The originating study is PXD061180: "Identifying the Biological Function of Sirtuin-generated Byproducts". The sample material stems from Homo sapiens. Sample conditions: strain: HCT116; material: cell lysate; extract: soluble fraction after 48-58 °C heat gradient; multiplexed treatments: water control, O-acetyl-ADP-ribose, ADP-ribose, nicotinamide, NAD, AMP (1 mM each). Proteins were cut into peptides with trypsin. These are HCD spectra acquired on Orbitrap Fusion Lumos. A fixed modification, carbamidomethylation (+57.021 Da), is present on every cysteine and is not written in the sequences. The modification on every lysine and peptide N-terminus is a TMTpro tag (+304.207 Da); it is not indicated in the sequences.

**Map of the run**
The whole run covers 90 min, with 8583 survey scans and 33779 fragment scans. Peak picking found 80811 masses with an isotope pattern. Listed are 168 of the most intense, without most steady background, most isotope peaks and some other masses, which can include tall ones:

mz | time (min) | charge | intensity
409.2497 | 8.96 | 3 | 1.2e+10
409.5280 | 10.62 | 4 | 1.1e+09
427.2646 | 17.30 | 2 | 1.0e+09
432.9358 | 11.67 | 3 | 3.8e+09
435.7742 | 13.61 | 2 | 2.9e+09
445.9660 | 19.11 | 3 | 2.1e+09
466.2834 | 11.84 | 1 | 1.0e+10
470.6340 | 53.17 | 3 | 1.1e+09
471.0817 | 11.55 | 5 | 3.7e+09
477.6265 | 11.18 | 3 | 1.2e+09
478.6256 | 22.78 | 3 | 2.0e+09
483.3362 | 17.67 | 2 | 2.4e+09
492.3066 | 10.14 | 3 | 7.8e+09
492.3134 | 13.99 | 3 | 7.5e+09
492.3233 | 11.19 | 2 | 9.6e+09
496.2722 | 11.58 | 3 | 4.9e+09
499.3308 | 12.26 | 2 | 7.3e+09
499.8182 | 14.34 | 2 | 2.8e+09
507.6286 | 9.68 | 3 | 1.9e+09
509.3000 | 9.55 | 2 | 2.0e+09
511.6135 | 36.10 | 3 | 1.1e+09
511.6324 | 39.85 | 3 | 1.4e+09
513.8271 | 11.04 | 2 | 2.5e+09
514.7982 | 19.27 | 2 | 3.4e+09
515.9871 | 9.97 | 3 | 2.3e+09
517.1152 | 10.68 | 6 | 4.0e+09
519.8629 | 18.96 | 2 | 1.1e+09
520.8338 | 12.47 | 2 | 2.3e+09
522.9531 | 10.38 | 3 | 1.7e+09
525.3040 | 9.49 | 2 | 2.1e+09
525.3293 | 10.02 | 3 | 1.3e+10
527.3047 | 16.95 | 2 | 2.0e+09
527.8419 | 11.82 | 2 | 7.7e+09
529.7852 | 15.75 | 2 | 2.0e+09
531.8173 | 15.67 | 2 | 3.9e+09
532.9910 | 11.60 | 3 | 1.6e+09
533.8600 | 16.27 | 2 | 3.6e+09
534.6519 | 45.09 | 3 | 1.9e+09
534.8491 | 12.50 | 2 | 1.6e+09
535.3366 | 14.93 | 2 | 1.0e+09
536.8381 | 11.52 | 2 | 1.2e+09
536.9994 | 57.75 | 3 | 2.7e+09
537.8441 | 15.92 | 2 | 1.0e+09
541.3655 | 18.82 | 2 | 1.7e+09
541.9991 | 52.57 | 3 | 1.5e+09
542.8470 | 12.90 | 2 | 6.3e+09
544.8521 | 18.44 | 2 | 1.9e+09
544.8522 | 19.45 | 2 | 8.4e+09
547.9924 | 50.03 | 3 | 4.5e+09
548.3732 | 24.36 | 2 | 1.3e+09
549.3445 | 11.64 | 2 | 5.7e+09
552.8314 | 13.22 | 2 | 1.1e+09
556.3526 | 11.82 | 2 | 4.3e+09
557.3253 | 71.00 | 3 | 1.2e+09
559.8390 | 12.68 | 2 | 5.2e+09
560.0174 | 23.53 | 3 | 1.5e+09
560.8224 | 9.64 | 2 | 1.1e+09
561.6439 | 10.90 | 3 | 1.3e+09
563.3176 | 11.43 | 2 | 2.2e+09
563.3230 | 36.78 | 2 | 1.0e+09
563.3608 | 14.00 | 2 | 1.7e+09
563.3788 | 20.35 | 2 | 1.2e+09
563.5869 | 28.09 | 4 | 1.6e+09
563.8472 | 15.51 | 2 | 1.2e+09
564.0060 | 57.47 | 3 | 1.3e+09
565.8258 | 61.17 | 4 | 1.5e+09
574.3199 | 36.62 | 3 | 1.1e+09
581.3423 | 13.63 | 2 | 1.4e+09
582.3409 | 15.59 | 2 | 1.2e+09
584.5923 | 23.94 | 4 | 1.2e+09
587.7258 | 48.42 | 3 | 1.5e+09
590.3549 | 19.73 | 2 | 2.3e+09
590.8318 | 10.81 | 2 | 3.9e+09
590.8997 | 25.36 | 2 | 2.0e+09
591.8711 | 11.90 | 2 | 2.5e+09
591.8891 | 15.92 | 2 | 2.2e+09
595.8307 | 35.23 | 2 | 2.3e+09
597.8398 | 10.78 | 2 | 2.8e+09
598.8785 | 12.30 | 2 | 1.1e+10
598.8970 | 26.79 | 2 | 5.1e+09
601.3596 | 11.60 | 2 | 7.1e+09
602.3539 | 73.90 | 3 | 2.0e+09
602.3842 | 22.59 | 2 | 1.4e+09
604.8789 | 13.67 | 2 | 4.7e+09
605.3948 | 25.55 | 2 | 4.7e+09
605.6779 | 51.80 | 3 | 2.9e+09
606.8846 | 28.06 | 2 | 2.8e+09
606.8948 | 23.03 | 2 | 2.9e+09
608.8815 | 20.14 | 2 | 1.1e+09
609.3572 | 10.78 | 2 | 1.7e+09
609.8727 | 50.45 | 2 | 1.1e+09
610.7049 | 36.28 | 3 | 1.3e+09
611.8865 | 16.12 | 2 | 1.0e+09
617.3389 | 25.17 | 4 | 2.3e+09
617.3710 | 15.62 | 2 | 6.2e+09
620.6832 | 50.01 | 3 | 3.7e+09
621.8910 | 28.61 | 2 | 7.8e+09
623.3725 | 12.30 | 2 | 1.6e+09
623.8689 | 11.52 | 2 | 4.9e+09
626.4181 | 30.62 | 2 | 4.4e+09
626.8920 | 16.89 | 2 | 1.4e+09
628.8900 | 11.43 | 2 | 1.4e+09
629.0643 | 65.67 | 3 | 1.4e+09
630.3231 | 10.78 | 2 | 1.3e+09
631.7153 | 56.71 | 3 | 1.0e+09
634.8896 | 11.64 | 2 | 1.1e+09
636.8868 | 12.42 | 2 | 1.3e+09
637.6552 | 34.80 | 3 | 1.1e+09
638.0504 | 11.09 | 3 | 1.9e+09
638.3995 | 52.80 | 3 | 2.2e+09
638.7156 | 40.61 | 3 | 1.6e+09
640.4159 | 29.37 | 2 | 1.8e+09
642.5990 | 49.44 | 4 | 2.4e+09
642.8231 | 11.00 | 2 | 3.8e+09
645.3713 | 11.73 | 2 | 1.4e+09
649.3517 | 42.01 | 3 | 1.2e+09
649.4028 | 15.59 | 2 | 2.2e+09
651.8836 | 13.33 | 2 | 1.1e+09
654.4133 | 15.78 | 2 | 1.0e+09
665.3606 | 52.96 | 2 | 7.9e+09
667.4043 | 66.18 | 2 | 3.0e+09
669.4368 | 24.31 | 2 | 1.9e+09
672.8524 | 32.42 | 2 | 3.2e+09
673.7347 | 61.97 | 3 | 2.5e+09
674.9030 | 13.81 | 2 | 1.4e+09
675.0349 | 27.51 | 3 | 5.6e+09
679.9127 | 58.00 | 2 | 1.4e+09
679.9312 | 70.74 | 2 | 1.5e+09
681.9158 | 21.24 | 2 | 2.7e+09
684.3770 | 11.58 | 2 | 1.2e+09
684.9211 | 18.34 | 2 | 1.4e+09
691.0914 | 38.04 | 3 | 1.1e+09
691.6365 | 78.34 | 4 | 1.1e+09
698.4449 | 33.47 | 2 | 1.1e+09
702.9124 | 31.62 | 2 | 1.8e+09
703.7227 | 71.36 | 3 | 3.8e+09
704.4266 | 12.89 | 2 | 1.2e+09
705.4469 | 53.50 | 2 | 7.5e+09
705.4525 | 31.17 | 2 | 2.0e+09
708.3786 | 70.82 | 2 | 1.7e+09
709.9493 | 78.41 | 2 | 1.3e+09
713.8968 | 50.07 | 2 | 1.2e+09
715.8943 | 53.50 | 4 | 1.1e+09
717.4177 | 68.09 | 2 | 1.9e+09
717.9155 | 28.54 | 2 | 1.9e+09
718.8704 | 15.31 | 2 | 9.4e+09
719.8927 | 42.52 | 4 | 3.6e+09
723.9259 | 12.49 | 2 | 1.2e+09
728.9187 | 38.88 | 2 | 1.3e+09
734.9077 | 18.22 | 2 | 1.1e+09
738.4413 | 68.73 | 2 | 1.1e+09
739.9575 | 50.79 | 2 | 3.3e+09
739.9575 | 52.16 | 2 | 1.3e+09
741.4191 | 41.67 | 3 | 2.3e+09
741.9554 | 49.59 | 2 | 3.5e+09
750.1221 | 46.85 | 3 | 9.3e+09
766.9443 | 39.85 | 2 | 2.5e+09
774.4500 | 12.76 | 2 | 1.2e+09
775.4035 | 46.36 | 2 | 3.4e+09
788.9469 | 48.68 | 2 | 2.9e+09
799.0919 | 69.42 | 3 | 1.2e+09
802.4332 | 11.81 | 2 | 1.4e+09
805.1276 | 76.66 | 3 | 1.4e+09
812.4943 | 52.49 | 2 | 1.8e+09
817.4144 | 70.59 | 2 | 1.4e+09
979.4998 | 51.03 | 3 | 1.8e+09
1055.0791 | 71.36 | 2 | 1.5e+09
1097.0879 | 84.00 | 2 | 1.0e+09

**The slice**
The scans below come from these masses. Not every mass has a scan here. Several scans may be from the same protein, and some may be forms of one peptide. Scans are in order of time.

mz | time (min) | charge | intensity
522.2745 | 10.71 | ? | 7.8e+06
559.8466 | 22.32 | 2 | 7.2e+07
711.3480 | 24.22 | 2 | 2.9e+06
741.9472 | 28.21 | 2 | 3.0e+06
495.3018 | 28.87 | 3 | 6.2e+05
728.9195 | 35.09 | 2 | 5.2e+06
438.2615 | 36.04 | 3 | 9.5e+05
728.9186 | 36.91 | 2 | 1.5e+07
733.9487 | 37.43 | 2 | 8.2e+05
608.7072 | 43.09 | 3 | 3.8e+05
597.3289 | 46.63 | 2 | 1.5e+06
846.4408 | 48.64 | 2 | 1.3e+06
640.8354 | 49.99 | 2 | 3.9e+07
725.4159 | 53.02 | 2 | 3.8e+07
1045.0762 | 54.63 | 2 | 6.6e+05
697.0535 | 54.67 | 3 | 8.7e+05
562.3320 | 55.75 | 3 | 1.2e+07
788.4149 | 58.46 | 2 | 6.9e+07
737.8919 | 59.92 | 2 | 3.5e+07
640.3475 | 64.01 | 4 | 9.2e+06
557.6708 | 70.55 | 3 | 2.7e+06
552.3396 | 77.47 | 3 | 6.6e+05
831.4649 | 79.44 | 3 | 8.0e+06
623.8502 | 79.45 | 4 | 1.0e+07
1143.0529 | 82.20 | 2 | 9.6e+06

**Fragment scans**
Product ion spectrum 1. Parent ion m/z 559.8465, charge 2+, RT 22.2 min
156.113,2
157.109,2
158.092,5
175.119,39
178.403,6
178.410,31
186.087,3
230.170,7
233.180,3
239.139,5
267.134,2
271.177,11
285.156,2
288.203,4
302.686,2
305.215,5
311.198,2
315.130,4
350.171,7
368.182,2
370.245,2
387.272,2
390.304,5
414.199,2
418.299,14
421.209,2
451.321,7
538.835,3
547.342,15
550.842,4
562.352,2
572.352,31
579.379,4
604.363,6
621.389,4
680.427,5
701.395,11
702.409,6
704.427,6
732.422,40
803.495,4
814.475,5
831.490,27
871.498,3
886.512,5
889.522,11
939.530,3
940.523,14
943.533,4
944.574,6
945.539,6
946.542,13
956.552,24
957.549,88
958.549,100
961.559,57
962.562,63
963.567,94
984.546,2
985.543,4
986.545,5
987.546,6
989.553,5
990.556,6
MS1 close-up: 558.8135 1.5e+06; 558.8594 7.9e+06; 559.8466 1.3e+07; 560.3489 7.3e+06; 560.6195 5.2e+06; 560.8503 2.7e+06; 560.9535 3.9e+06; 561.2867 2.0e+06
Best candidate: LEGQVLR, 99%
Interpreted peaks: b4 = 732.422, y1 = 175.119, y5 = 572.352, b5 = 831.490, b2 = 547.342, b1 = 418.299, y6 = 701.395, y2-NH3 = 271.177, b6 = 944.574, b3 = 604.363, a4 = 704.427, y1-NH3 = 158.092, a1 = 390.304, intact tag = 305.215, a5 = 803.495, y2 = 288.203, p-H2O++ = 550.842, EGQ internal = 315.130, EGQV internal = 414.199, y1-H2O = 157.109, y3 = 387.272, y3-NH3 = 370.245, GQV internal = 285.156

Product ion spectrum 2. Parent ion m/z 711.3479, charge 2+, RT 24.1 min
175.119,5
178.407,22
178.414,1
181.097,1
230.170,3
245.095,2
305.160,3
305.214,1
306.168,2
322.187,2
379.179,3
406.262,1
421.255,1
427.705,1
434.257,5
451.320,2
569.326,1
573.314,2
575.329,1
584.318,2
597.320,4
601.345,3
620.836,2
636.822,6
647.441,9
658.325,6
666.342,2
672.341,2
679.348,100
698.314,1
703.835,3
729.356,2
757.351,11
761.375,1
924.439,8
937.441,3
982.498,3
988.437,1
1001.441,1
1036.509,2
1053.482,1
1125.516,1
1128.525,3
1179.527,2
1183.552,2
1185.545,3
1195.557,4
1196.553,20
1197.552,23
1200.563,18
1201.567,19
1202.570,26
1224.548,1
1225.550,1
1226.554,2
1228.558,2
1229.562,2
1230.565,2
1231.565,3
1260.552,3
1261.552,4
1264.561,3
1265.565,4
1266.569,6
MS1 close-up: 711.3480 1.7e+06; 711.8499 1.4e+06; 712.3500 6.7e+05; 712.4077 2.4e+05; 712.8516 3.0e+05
Best candidate: EYCPM[Oxidation]VFR, 90%
Interpreted peaks: p-CH4SO++ = 679.348, b3 = 757.351, y7-CH4SO = 924.439, b1 = 434.257, y1 = 175.119, b2 = 597.320, y2-NH3 = 305.160, b5-CH4SO = 937.441, y5-CH4SO = 601.345, b7-H2O iso2 = 1231.565, b6-CH4SO = 1036.509, a3 = 729.356, b7-H2O iso1 = 1230.565, y2 = 322.187, b7-H2O = 1229.562, y3 = 421.255, a2 = 569.326, y7 = 988.437, b5 = 1001.441, a1 = 406.262, y6-CH4SO = 761.375, intact tag = 305.214

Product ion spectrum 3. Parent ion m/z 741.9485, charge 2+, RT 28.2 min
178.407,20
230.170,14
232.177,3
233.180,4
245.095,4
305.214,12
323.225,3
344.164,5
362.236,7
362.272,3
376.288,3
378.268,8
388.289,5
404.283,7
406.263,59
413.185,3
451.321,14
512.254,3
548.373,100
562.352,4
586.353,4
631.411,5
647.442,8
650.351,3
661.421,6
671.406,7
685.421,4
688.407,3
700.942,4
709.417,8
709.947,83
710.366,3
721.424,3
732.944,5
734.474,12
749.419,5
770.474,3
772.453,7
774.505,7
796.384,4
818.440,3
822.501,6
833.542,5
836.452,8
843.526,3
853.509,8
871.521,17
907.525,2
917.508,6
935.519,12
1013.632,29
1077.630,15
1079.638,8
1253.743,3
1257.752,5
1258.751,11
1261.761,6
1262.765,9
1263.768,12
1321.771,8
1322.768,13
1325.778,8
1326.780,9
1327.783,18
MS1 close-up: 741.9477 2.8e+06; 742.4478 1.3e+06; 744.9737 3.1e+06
Best candidate: TPM[Oxidation]VSVPK, 99%
Interpreted peaks: y2 = 548.373, p-CH4SO++ = 709.947, b1 = 406.263, y7-CH4SO = 1013.632, b6-CH4SO = 871.521, y7 = 1077.630, y1 = 451.321, b6 = 935.519, y4 = 734.474, intact tag = 305.214, a1 = 378.268, b5 = 836.452, y3 = 647.442, b5-CH4SO = 772.453, b6-H2O = 917.508, b4 = 749.419, p-H2O++ = 732.944, y5 = 833.542, PM[Oxidation]V internal = 344.164, b4-CH4SO = 685.421, b3-CH4SO = 586.353, b3 = 650.351, b5-H2O = 818.440, a4 = 721.424, a6 = 907.525

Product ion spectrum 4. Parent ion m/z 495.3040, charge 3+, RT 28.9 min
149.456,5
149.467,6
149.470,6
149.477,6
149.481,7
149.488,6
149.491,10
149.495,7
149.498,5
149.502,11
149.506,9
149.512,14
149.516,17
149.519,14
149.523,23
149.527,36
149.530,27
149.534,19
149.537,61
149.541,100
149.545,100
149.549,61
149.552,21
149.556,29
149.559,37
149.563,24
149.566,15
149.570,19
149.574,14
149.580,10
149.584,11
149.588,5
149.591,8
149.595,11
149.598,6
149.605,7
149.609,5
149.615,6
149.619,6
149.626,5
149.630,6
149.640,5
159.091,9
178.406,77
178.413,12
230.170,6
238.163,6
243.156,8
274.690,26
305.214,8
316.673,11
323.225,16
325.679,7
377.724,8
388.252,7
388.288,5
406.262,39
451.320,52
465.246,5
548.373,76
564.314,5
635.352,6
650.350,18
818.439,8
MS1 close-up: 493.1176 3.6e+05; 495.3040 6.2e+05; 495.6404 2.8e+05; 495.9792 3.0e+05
Best candidate: TPM[Oxidation]VSVPK picked at isotope +1, 90%
Interpreted peaks: y2 = 548.373, y1 = 451.320, b1 = 406.262, y2++ = 274.690, b3 = 650.350, intact tag = 305.214, b5-H2O = 818.439

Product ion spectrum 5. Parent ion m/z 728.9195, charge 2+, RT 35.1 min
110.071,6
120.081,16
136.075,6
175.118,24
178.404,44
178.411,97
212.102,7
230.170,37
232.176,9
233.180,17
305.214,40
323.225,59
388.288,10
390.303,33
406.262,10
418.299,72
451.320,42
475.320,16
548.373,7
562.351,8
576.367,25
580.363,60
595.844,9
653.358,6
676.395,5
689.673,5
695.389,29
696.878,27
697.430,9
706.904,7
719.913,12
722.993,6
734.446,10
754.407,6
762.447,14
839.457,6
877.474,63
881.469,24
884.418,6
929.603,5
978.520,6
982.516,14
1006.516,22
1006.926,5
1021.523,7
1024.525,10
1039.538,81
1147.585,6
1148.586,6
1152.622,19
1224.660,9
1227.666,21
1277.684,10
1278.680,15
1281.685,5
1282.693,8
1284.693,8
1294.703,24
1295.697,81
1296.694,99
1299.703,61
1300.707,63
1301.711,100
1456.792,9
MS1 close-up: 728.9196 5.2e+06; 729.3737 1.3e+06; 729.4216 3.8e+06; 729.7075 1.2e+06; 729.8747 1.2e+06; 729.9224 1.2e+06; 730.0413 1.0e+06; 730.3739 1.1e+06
Best candidate: LGTWDEK, 90%; alternatively IGTWDEK, 5%
Leucine and isoleucine cannot be told apart here.
Interpreted peaks (top candidate): y6 = 1039.538, b1 = 418.299, b5 = 877.474, y2 = 580.363, y1 = 451.320, intact tag = 305.214, a1 = 390.303, y3 = 695.389, b3 = 576.367, y4 = 881.469, b6 = 1006.516, b2 = 475.320, y5 = 982.516, b4 = 762.447, p-H2O++ = 719.913, y2-H2O = 562.351, y6-H2O = 1021.523, a3 = 548.373, a6 = 978.520

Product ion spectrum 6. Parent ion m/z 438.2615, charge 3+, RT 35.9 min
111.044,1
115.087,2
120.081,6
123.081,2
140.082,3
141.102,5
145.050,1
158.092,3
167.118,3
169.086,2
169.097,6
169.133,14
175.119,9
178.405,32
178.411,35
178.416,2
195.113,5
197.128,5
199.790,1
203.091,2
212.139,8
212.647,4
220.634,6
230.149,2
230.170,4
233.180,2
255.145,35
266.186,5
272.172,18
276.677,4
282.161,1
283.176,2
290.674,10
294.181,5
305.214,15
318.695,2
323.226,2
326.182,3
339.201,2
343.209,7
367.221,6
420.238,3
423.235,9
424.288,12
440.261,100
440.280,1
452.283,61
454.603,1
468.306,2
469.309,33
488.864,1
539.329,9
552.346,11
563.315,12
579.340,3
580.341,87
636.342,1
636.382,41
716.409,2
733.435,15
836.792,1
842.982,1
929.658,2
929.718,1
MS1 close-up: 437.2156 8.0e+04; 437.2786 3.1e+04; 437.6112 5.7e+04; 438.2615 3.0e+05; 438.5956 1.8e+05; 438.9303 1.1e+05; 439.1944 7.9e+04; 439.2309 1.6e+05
Best candidate: FQPPVPAPR, 99%
Interpreted peaks: y4 = 440.261, b2 = 580.341, b1 = 452.283, y6 = 636.382, y2-NH3 = 255.145, y2 = 272.172, intact tag = 305.214, y7 = 733.435, PV-CO internal = 169.133, b2-NH3 = 563.315, a1 = 424.288, a2 = 552.346, y1 = 175.119, y4-NH3 = 423.235, y5 = 539.329, y3 = 343.209, imm(F) = 120.081, PA internal = 169.097, y4++ = 220.634, y7++ = 367.221, PV internal = 197.128, PP internal = 195.113, PPV internal = 294.181, PA-CO internal = 141.102, y3-NH3 = 326.182, y1-NH3 = 158.092, PP-CO internal = 167.118, y6++ = 318.695, y7-NH3 = 716.409

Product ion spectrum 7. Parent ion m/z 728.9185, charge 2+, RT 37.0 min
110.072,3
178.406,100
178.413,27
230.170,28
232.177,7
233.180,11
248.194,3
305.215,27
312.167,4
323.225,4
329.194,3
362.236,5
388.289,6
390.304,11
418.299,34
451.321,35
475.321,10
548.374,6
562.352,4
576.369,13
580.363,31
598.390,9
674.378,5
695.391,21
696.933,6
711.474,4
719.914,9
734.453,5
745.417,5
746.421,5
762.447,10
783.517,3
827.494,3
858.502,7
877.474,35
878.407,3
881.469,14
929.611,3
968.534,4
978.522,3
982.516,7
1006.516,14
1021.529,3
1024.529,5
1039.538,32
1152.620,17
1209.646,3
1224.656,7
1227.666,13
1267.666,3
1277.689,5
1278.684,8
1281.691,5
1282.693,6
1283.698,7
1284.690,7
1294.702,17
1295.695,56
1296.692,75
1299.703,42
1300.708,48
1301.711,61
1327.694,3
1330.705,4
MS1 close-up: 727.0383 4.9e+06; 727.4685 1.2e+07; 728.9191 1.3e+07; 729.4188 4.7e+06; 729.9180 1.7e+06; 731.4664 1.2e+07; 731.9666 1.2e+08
The same precursor as scan 5, but 2 min later. Shared peaks include that scan's b5, b6, y1, y2, y3, y4, y5 and y6.
Best candidate: LGTWDEK, 90%; alternatively IGTWDEK, 5%
Leucine and isoleucine cannot be told apart here.
Interpreted peaks (top candidate): y1 = 451.321, b5 = 877.474, b1 = 418.299, y6 = 1039.538, y2 = 580.363, intact tag = 305.215, y3 = 695.391, y4 = 881.469, b6 = 1006.516, b3 = 576.369, a1 = 390.304, b4 = 762.447, b2 = 475.321, p-H2O++ = 719.914, y5 = 982.516, a3 = 548.374, a4 = 734.453, y2-H2O = 562.352, a6 = 978.522, y6-H2O = 1021.529

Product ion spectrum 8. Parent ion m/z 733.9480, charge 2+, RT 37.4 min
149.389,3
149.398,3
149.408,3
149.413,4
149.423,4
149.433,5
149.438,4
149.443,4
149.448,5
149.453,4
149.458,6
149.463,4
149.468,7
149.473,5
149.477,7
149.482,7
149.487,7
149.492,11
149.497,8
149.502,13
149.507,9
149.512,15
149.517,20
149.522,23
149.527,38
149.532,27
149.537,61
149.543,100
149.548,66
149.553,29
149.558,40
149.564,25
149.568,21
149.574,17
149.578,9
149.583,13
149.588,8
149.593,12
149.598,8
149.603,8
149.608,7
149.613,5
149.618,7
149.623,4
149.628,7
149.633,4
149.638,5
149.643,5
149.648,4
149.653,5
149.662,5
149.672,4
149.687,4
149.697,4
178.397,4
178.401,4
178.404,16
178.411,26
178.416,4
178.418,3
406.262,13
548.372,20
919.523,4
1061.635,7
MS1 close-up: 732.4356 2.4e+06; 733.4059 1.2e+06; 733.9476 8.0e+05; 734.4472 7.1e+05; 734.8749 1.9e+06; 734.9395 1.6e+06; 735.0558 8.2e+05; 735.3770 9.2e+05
Compared with scan 3, this peptide measures about 16.00 Da lighter. Shared peaks include scan 3's b1 and y2. Moved by the same mass: scan 3's b6 to 919.523, y7 to 1061.635.
Best candidate: TPMVSVPK, 80%
Interpreted peaks: y2 = 548.372, b1 = 406.262, y7 = 1061.635, b6 = 919.523

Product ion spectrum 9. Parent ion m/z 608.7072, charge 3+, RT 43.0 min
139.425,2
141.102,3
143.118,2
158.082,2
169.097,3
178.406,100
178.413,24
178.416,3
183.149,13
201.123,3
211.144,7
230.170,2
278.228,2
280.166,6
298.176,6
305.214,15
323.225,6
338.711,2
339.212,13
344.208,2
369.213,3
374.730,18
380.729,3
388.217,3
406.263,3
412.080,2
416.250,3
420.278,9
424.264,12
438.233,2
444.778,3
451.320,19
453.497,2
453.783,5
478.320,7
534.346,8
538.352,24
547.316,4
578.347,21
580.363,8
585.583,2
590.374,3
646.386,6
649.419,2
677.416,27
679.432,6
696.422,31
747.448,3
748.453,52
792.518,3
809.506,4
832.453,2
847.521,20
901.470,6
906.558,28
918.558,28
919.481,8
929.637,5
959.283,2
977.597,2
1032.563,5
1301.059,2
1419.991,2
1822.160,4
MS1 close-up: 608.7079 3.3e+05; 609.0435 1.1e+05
Best candidate: TTAVAVAPLSASK, 99%
Interpreted peaks: b5 = 748.453, y4 = 696.422, y6 = 906.558, b7 = 918.558, b4 = 677.416, y2 = 538.352, b3 = 578.347, b6 = 847.521, y1 = 451.320, intact tag = 305.214, PL-CO internal = 183.149, PL internal = 211.144, PLS-H2O internal = 280.166, PLS internal = 298.176, y6++ = 453.783, y5 = 809.506, AP internal = 169.097, y6-H2O++ = 444.778, b1 = 406.263, APLS internal = 369.213, LS internal = 201.123, AP-CO internal = 141.102, y7 = 977.597, a4 = 649.419

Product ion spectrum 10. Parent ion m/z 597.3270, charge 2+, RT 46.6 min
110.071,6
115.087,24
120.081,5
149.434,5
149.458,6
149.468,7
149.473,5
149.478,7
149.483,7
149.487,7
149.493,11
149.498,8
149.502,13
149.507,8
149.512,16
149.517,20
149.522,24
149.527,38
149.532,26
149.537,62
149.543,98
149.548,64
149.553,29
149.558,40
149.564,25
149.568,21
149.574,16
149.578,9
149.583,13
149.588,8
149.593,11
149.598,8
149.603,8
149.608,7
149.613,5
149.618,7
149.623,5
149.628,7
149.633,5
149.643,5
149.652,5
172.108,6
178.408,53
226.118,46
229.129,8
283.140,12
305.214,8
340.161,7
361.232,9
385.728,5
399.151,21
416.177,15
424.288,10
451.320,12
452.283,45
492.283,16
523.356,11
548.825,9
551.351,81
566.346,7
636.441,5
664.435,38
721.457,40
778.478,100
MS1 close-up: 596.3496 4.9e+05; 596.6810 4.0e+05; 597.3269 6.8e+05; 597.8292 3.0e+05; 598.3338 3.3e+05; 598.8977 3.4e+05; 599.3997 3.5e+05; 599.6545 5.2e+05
Best candidate: FVIGGPQGD, 98%
Interpreted peaks: b5 = 778.478, b2 = 551.351, b1 = 452.283, b4 = 721.457, b3 = 664.435, y4-NH3 = 399.151, y4 = 416.177, GPQ internal = 283.140, a2 = 523.356, a1 = 424.288, intact tag = 305.214, GGPQ internal = 340.161, imm(F) = 120.081, a3 = 636.441

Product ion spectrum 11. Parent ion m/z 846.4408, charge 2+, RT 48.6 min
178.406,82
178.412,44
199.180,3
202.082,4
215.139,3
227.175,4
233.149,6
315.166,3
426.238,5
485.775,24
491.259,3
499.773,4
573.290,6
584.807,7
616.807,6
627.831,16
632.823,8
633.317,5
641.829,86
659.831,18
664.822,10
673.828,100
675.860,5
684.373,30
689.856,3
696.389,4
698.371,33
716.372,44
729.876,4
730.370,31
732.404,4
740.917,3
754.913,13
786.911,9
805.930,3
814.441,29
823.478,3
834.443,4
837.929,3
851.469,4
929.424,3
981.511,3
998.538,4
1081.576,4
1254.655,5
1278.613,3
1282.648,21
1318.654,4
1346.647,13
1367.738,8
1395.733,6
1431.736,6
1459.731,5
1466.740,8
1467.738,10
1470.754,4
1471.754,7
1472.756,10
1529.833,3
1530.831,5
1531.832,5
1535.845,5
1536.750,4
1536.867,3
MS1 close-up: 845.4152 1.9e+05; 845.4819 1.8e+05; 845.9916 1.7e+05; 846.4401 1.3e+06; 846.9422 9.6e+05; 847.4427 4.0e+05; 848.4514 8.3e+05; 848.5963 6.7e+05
Best candidate: RFNEFM[Oxidation]SNILT, 99%
Interpreted peaks: b8++ = 673.828, b9++ = 730.370, p-CH4SO++ = 814.441, b8-CH4SO = 1282.648, b8 = 1346.647, b8-H2O++ = 664.822, b10++ = 786.911, b7++ = 616.807, a9 = 1431.736, b6++ = 573.290, y2 = 233.149, b9-CH4SO = 1395.733, b9 = 1459.731, b5 = 998.538, b4 = 851.469, b5++ = 499.773, a8 = 1318.654, b6-CH4SO = 1081.576, b4-NH3 = 834.443, b5-NH3 = 981.511, SNI internal = 315.166, p-NH3++ = 837.929, b5-NH3++ = 491.259, y2-H2O = 215.139, a4 = 823.478

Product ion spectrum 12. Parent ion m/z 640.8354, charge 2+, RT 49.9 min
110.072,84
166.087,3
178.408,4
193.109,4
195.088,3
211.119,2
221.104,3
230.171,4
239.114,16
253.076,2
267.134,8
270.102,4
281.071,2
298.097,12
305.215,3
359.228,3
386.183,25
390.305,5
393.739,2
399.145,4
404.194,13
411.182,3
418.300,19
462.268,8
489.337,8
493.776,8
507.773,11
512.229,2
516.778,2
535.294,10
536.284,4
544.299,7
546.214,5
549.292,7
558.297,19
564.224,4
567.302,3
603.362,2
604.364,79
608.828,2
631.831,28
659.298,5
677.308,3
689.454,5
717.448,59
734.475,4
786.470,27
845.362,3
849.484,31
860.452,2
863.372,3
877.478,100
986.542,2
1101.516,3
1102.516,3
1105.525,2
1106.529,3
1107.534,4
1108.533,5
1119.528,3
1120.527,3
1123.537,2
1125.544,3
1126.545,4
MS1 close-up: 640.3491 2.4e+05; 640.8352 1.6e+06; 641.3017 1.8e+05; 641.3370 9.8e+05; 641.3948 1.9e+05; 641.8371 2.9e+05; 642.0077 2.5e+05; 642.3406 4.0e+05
Best candidate: IADLCHTF, 99%
Interpreted peaks: b5 = 877.478, imm(H) = 110.072, b3 = 604.364, b4 = 717.448, a5 = 849.484, p-H2O++ = 631.831, y3-H2O = 386.183, b7++ = 558.297, b1 = 418.300, HT internal = 239.114, y3 = 404.194, CH internal = 298.097, b6++ = 507.773, b2 = 489.337, y2 = 267.134, b7-H2O++ = 549.292, a1 = 390.305, y4-H2O = 546.214, a4 = 689.454, y5-H2O = 659.298, y4 = 564.224, CH-CO internal = 270.102, CHT internal = 399.145, y7-H2O = 845.362, y1 = 166.087, intact tag = 305.215, y5 = 677.308, y7 = 863.372, LCH internal = 411.182, HT-H2O internal = 221.104, LCHT internal = 512.229, HT-CO internal = 211.119

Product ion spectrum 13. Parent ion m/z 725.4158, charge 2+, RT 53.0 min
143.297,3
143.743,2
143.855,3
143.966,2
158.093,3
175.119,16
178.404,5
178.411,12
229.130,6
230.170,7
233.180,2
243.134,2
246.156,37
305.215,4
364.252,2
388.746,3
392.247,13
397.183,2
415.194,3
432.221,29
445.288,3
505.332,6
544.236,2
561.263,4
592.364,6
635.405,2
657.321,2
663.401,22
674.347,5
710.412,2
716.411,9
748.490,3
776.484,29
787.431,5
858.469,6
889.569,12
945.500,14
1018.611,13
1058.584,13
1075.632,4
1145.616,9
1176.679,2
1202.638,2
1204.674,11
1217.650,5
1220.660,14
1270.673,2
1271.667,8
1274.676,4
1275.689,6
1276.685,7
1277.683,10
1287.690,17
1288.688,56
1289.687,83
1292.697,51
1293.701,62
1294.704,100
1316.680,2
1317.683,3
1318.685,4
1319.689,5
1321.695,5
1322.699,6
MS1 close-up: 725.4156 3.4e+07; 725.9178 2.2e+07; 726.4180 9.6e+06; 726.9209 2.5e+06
Best candidate: SLSAILEGEAR, 99%
Interpreted peaks: y2 = 246.156, b5 = 776.484, y4 = 432.221, b4 = 663.401, y1 = 175.119, y9 = 945.500, b7 = 1018.611, b1 = 392.247, y10 = 1058.584, b6 = 889.569, b9 = 1204.674, p-H2O++ = 716.411, b3 = 592.364, b2 = 505.332, y8 = 858.469, y2-NH3 = 229.130, y6 = 674.347, y7 = 787.431, b8 = 1075.632, y5 = 561.263, intact tag = 305.215, y4-NH3 = 415.194, y1-NH3 = 158.093, a5 = 748.490, a9 = 1176.679, a4 = 635.405, a1 = 364.252, y6-NH3 = 657.321, y5-NH3 = 544.236

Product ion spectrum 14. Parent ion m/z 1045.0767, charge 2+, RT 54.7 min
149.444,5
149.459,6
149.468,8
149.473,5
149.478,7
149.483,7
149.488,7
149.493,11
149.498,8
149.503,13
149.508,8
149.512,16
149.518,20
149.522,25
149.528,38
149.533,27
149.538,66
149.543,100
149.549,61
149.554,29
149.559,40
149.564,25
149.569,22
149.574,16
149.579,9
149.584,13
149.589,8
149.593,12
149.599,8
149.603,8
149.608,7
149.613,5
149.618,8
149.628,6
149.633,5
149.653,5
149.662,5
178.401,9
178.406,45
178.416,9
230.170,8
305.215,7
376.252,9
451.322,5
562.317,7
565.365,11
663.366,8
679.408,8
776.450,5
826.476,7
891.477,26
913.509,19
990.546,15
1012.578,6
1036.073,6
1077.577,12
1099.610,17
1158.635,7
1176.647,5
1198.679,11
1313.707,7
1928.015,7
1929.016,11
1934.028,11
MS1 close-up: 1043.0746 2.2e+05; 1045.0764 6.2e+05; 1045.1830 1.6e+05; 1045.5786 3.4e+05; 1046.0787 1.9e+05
Best candidate: AGETLDVSVSFNGGK, 99%
Interpreted peaks: b6 = 891.477, y6 = 913.509, y8 = 1099.610, b7 = 990.546, b8 = 1077.577, y3 = 565.365, y9 = 1198.679, b1 = 376.252, b4 = 663.366, y4 = 679.408, y5 = 826.476, b3 = 562.317, b9-H2O = 1158.635, intact tag = 305.215, y10 = 1313.707, y7 = 1012.578, p-H2O++ = 1036.073, b5 = 776.450, b9 = 1176.647, y1 = 451.322

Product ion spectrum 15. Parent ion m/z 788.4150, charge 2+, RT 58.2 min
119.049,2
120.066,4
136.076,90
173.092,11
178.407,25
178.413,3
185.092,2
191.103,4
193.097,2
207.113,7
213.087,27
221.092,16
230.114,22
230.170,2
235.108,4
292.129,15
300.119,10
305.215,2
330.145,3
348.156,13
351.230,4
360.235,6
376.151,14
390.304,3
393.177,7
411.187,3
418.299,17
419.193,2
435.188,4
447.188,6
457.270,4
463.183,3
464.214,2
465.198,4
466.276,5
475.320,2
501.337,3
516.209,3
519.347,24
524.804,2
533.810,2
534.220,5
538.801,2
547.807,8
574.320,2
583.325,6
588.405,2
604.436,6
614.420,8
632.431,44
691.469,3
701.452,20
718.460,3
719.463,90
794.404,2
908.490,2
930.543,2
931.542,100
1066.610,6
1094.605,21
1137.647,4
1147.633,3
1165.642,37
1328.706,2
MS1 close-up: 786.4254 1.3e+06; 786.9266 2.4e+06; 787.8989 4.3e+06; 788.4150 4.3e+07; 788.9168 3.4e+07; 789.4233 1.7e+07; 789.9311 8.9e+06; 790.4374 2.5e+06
Best candidate: LTISPDYAYGAT, 99%
Interpreted peaks: b6 = 931.542, imm(Y) = 136.076, b4 = 719.463, b3 = 632.431, b8 = 1165.642, PD internal = 213.087, b2 = 519.347, y3-H2O = 230.114, b7 = 1094.605, b4-H2O = 701.452, b1 = 418.299, YG internal = 221.092, AYG internal = 292.129, PDY internal = 376.151, y2-H2O = 173.092, SPD internal = 300.119, b3-H2O = 614.420, YA-CO internal = 207.113, y4-H2O = 393.177, PDYA internal = 447.188, a7 = 1066.610, a3 = 604.436, y2 = 191.103, YA internal = 235.108, y1 = 120.066, a8 = 1137.647, SPDY internal = 463.183, a1 = 390.304, y4 = 411.187, a4 = 691.469, b2-H2O = 501.337, b8-H2O = 1147.633, SP internal = 185.092, YG-CO internal = 193.097, b9 = 1328.706, y5-H2O = 464.214, intact tag = 305.215

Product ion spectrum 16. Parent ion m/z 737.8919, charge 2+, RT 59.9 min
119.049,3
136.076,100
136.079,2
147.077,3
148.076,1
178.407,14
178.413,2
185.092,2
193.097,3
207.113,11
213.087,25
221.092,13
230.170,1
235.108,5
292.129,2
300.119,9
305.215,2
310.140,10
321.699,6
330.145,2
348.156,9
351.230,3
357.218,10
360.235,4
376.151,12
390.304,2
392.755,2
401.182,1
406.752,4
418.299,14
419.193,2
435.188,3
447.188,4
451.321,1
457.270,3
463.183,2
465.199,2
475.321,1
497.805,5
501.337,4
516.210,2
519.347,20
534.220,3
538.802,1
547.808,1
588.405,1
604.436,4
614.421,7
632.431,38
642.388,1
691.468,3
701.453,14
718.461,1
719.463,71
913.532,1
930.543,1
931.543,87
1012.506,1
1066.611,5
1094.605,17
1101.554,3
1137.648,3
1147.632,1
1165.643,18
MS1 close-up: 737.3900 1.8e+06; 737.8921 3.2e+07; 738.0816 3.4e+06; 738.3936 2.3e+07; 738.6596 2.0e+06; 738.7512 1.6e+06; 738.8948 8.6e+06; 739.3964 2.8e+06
Relative to scan 15, this peptide measures about 101.05 Da lighter. Recurring here: that scan's b1, b2, b3, b4, b6, b7 and b8. Moved by the same mass: scan 15's y4 to 310.140 (y3 here).
Best candidate: LTISPDYAYGA, 99%
Interpreted peaks: imm(Y) = 136.076, b6 = 931.543, b4 = 719.463, b3 = 632.431, PD internal = 213.087, b2 = 519.347, b8 = 1165.643, b7 = 1094.605, b1 = 418.299, b4-H2O = 701.453, YG internal = 221.092, PDY internal = 376.151, YA-CO internal = 207.113, y3 = 310.140, SPD internal = 300.119, b3-H2O = 614.421, YA internal = 235.108, a7 = 1066.611, a3 = 604.436, PDYA internal = 447.188, b2-H2O = 501.337, y2 = 147.077, a8 = 1137.648, YG-CO internal = 193.097, a4 = 691.468, SP internal = 185.092, a1 = 390.304, SPDY internal = 463.183, intact tag = 305.215, y3-H2O = 292.129, b6-H2O = 913.532, b8-H2O = 1147.632

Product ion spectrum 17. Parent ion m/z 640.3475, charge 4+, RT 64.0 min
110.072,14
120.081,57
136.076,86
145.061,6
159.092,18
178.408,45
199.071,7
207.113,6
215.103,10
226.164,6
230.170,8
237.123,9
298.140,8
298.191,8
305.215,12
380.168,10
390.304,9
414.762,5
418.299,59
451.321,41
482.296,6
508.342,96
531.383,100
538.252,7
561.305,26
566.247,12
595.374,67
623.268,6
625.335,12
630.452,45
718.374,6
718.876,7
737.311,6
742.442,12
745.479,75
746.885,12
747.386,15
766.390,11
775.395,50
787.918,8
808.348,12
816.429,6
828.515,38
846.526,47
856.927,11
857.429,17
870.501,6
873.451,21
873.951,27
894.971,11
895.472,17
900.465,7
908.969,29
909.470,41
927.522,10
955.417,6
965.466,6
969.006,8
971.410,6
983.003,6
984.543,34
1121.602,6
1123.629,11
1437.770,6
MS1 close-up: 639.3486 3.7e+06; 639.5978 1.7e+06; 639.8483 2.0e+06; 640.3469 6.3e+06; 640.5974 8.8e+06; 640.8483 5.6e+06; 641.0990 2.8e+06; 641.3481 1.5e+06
Best candidate: IIVDTYGGWGAHGGGAFSGK, 99%
Interpreted peaks: b2 = 531.383, y2 = 508.342, imm(Y) = 136.076, b4 = 745.479, y3 = 595.374, b1 = 418.299, imm(F) = 120.081, y14++ = 775.395, b5 = 846.526, b3 = 630.452, y1 = 451.321, b16++ iso1 = 909.470, b5-H2O = 828.515, y8 = 984.543, b16++ = 908.969, b15++ iso1 = 873.951, y9++ = 561.305, b15++ = 873.451, imm(W) = 159.092, y15++ iso1 = 857.429, y13++ iso1 = 747.386, imm(H) = 110.072, y13++ = 746.885, y4 = 742.442, intact tag = 305.215, y11++ = 625.335, b8 = 1123.629, y14-H2O++ = 766.390, y15++ = 856.927, y7 = 927.522, VD internal = 215.103, a1 = 390.304, y3++ = 298.191, b12++ = 787.918, y12++ iso1 = 718.876, y12++ = 718.374, y9 = 1121.602, b11 = 1437.770, y1++ = 226.164, y6 = 870.501, SG internal = 145.061, b13++ = 816.429

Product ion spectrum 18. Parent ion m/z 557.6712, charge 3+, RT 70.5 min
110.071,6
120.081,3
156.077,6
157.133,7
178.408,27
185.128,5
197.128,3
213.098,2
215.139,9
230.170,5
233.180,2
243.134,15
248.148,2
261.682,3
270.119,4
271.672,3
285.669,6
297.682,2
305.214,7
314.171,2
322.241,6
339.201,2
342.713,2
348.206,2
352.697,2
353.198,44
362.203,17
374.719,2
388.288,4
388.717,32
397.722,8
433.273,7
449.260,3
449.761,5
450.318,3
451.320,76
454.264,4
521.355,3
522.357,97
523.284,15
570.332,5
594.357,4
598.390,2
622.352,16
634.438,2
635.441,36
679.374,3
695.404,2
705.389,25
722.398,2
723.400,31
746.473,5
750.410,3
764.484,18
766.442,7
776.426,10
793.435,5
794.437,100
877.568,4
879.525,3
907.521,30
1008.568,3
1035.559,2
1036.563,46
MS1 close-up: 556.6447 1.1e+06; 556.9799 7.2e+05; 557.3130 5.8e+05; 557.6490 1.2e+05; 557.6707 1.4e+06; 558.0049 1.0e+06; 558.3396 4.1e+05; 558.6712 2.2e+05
Best candidate: W[Dioxidation]VTALELAK, 90%
Interpreted peaks: b4 = 794.437, y2 = 522.357, y1 = 451.320, b6 = 1036.563, y3 = 635.441, b3 = 723.400, b5 = 907.521, b3-H2O = 705.389, y4 = 764.484, b2 = 622.352, b1 = 523.284, LE internal = 243.134, b4-H2O = 776.426, LE-CO internal = 215.139, a4 = 766.442, AL-CO internal = 157.133, intact tag = 305.214, y4-H2O = 746.473, AL internal = 185.128, y5 = 877.568, a2 = 594.357, a5 = 879.525, y2++ = 261.682, a6 = 1008.568, a3 = 695.404, ALE internal = 314.171

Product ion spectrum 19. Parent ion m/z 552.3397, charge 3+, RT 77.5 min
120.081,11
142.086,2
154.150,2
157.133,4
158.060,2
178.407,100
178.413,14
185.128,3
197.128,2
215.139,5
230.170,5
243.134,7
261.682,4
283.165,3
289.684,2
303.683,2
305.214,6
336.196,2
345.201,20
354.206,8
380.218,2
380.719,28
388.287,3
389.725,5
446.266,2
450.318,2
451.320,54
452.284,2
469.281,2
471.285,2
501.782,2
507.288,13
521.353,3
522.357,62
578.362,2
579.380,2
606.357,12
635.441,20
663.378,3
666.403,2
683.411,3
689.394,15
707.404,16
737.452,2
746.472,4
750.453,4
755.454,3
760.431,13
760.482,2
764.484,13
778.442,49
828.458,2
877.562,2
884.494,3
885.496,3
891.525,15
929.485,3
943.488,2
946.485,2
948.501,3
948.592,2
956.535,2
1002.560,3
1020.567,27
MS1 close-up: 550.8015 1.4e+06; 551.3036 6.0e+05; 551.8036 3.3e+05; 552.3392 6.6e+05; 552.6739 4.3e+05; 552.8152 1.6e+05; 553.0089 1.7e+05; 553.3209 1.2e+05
Relative to scan 18, the neutral mass is about 15.99 Da lighter. The peaks in common include scan 18's y1, y2, y2++, y3, y4 and y5. Moved by the same mass: scan 18's b1 to 507.288, b2 to 606.357, b3 to 707.404, b4 to 778.442, b5 to 891.525.
Best candidate: W[Oxidation]VTALELAK, 90%
Interpreted peaks: y2 = 522.357, y1 = 451.320, b4 = 778.442, b6 = 1020.567, y3 = 635.441, b3 = 707.404, b5 = 891.525, b3-H2O = 689.394, y4 = 764.484, b1 = 507.288, b4-H2O = 760.431, b2 = 606.357, LE internal = 243.134, intact tag = 305.214, LE-CO internal = 215.139, AL-CO internal = 157.133, y4-H2O = 746.472, y2++ = 261.682, b6-H2O = 1002.560, AL internal = 185.128, y5 = 877.562, a2 = 578.362

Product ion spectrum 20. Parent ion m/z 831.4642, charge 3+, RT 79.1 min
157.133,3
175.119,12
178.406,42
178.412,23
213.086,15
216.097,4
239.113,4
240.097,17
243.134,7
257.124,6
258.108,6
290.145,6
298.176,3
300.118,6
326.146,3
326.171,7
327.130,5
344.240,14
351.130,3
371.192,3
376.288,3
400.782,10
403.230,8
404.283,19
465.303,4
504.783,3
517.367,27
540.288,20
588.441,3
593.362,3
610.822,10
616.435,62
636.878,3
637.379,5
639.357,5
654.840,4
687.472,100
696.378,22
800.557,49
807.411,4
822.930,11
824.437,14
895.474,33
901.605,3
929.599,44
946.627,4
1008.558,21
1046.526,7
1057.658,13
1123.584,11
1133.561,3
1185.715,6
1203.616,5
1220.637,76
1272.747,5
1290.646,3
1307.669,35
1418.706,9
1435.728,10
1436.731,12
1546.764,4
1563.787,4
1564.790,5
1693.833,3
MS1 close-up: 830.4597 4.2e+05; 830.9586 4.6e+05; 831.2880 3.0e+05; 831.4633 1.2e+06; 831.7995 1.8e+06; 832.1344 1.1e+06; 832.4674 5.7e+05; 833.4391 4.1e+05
Best candidate: VLVALEQQSPDIAQGVHLDR, 99%
Interpreted peaks: b4 = 687.472, y11 = 1220.637, b3 = 616.435, b5 = 800.557, b6 = 929.599, y12 = 1307.669, y8 = 895.474, b2 = 517.367, y6 = 696.378, y9 = 1008.558, y4 = 540.288, b1 = 404.283, EQ-H2O internal = 240.097, PD internal = 213.086, y7 = 824.437, b7 = 1057.658, y1 = 175.119, y13 iso1 = 1436.731, y10 = 1123.584, y11++ = 610.822, y13 = 1435.728, y13-NH3 = 1418.706, y3 = 403.230, LE internal = 243.134, PDI internal = 326.171, QQ internal = 257.124, SPD internal = 300.118, b8 = 1185.715, EQ internal = 258.108, y2 = 290.145, b9 = 1272.747, y11-NH3 = 1203.616, y5 = 639.357, y14 iso1 = 1564.790, y14-NH3 = 1546.764, QS internal = 216.097, y14 = 1563.787, y7-NH3 = 807.411, y9++ = 504.783, a1 = 376.288, a3 = 588.441, LEQ internal = 371.192, y12-NH3 = 1290.646, a6 = 901.605

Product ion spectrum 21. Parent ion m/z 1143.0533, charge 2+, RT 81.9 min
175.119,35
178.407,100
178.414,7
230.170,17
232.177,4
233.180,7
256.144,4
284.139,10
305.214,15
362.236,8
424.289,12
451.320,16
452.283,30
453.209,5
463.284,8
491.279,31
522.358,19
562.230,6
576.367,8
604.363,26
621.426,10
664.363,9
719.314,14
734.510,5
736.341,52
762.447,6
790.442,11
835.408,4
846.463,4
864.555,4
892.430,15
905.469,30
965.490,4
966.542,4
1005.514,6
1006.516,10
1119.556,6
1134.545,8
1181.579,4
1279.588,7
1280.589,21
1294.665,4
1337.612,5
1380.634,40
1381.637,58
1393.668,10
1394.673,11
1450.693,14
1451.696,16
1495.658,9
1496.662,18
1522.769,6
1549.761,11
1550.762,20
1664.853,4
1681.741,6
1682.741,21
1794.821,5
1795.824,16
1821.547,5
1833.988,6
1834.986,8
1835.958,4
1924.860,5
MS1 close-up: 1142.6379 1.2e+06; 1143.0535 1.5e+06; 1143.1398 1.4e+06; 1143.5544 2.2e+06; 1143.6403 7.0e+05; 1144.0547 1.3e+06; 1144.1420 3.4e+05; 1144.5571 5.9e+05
Best candidate: GELWDTCNIGVPWYDR, 99%
Interpreted peaks: y11 iso1 = 1381.637, y5 = 736.341, y11 = 1380.634, y1 = 175.119, b2 = 491.279, b5 = 905.469, b3 = 604.363, b8 = 1280.589, b11 iso1 = 1550.762, b10 iso1 = 1451.696, intact tag = 305.214, y7 = 892.430, b10 = 1450.693, y5-NH3 = 719.314, b11 = 1549.761, b4 = 790.442, b9 iso1 = 1394.673, b6 = 1006.516, PW internal = 284.139, b9 = 1393.668, y12 = 1495.658, p-NH3++ = 1134.545, a3 = 576.367, b1 = 362.236, a2 = 463.284, y10 = 1279.588, y8 = 1005.514, a4 = 762.447, y13 = 1681.741, y9 = 1119.556, PWYD internal = 562.230, y3 = 453.209, y14 = 1794.821, PW-CO internal = 256.144, y6 = 835.408

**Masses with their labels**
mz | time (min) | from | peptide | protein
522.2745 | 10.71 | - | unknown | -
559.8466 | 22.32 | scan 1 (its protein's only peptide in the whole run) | LEGQVLR | LRRFIP2 (rests on one peptide)
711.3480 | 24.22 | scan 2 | EYCPM[Oxidation]VFR | PIP4K2B (or a close relative)
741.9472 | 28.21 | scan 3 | TPM[Oxidation]VSVPK | OSBPL8
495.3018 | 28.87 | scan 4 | TPM[Oxidation]VSVPK picked at isotope +1 | OSBPL8
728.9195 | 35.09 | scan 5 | LGTWDEK | OSBP (or a close relative)
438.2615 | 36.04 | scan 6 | FQPPVPAPR | PHLDB1
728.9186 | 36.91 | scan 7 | LGTWDEK | OSBP (or a close relative)
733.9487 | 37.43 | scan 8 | TPMVSVPK (uncertain) | OSBPL8, if the peptide is right
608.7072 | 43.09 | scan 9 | TTAVAVAPLSASK | PIP4K2B
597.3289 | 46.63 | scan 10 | FVIGGPQGD | MAT2A (or a close relative)
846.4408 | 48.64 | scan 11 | RFNEFM[Oxidation]SNILT | PIP4K2B
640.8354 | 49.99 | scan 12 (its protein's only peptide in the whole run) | IADLCHTF | EIF2B1 (rests on one peptide)
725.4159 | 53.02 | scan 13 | SLSAILEGEAR | OSBPL8
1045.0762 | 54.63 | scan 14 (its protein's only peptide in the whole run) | AGETLDVSVSFNGGK | ANTXR2 (rests on one peptide)
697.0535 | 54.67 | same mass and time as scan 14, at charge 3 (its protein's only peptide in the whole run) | AGETLDVSVSFNGGK | ANTXR2 (rests on one peptide)
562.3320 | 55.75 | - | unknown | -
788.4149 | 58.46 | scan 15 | LTISPDYAYGAT | FKBP1A (or a close relative)
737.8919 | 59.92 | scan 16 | LTISPDYAYGA | FKBP1A (or a close relative)
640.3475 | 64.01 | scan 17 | IIVDTYGGWGAHGGGAFSGK | MAT2A (or a close relative)
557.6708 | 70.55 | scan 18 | W[Dioxidation]VTALELAK | OSBP
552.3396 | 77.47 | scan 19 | W[Oxidation]VTALELAK | OSBP
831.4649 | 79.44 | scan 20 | VLVALEQQSPDIAQGVHLDR | MAT2A
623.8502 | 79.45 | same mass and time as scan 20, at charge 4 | VLVALEQQSPDIAQGVHLDR | MAT2A
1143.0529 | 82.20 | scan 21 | GELWDTCNIGVPWYDR | GYS1

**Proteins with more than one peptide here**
- Scans 2, 9 and 11: 3 peptides of Phosphatidylinositol 5-phosphate 4-kinase type-2 beta (PIP4K2B, P78356). These scans cover residues 8-20, 97-104 and 406-416 of its 416 residues. 1 of the peptides could also come from a close relative.
- Scans 3, 4 and 13: 2 peptides of Oxysterol-binding protein-related protein 8 (OSBPL8, Q9BZF1). These scans cover residues 546-556 and 774-781 of its 889 residues. Scan 8 may belong here too.
- Scans 5, 7, 18 and 19: 2 peptides of Oxysterol-binding protein 1 (OSBP, P22059). These scans cover residues 172-180 and 643-649 of its 807 residues. 1 of the peptides could also come from a close relative.
- Scans 10, 17 and 20: 3 peptides of S-adenosylmethionine synthase isoform type-2 (MAT2A, P31153). These scans cover residues 106-125, 250-258 and 266-285 of its 395 residues. 2 of the peptides could also come from a close relative.
- Scans 15 and 16: 2 peptides of Peptidyl-prolyl cis-trans isomerase FKBP1A (FKBP1A, P62942). These scans cover residues 75-86 of its 108 residues. Each could also come from a close relative.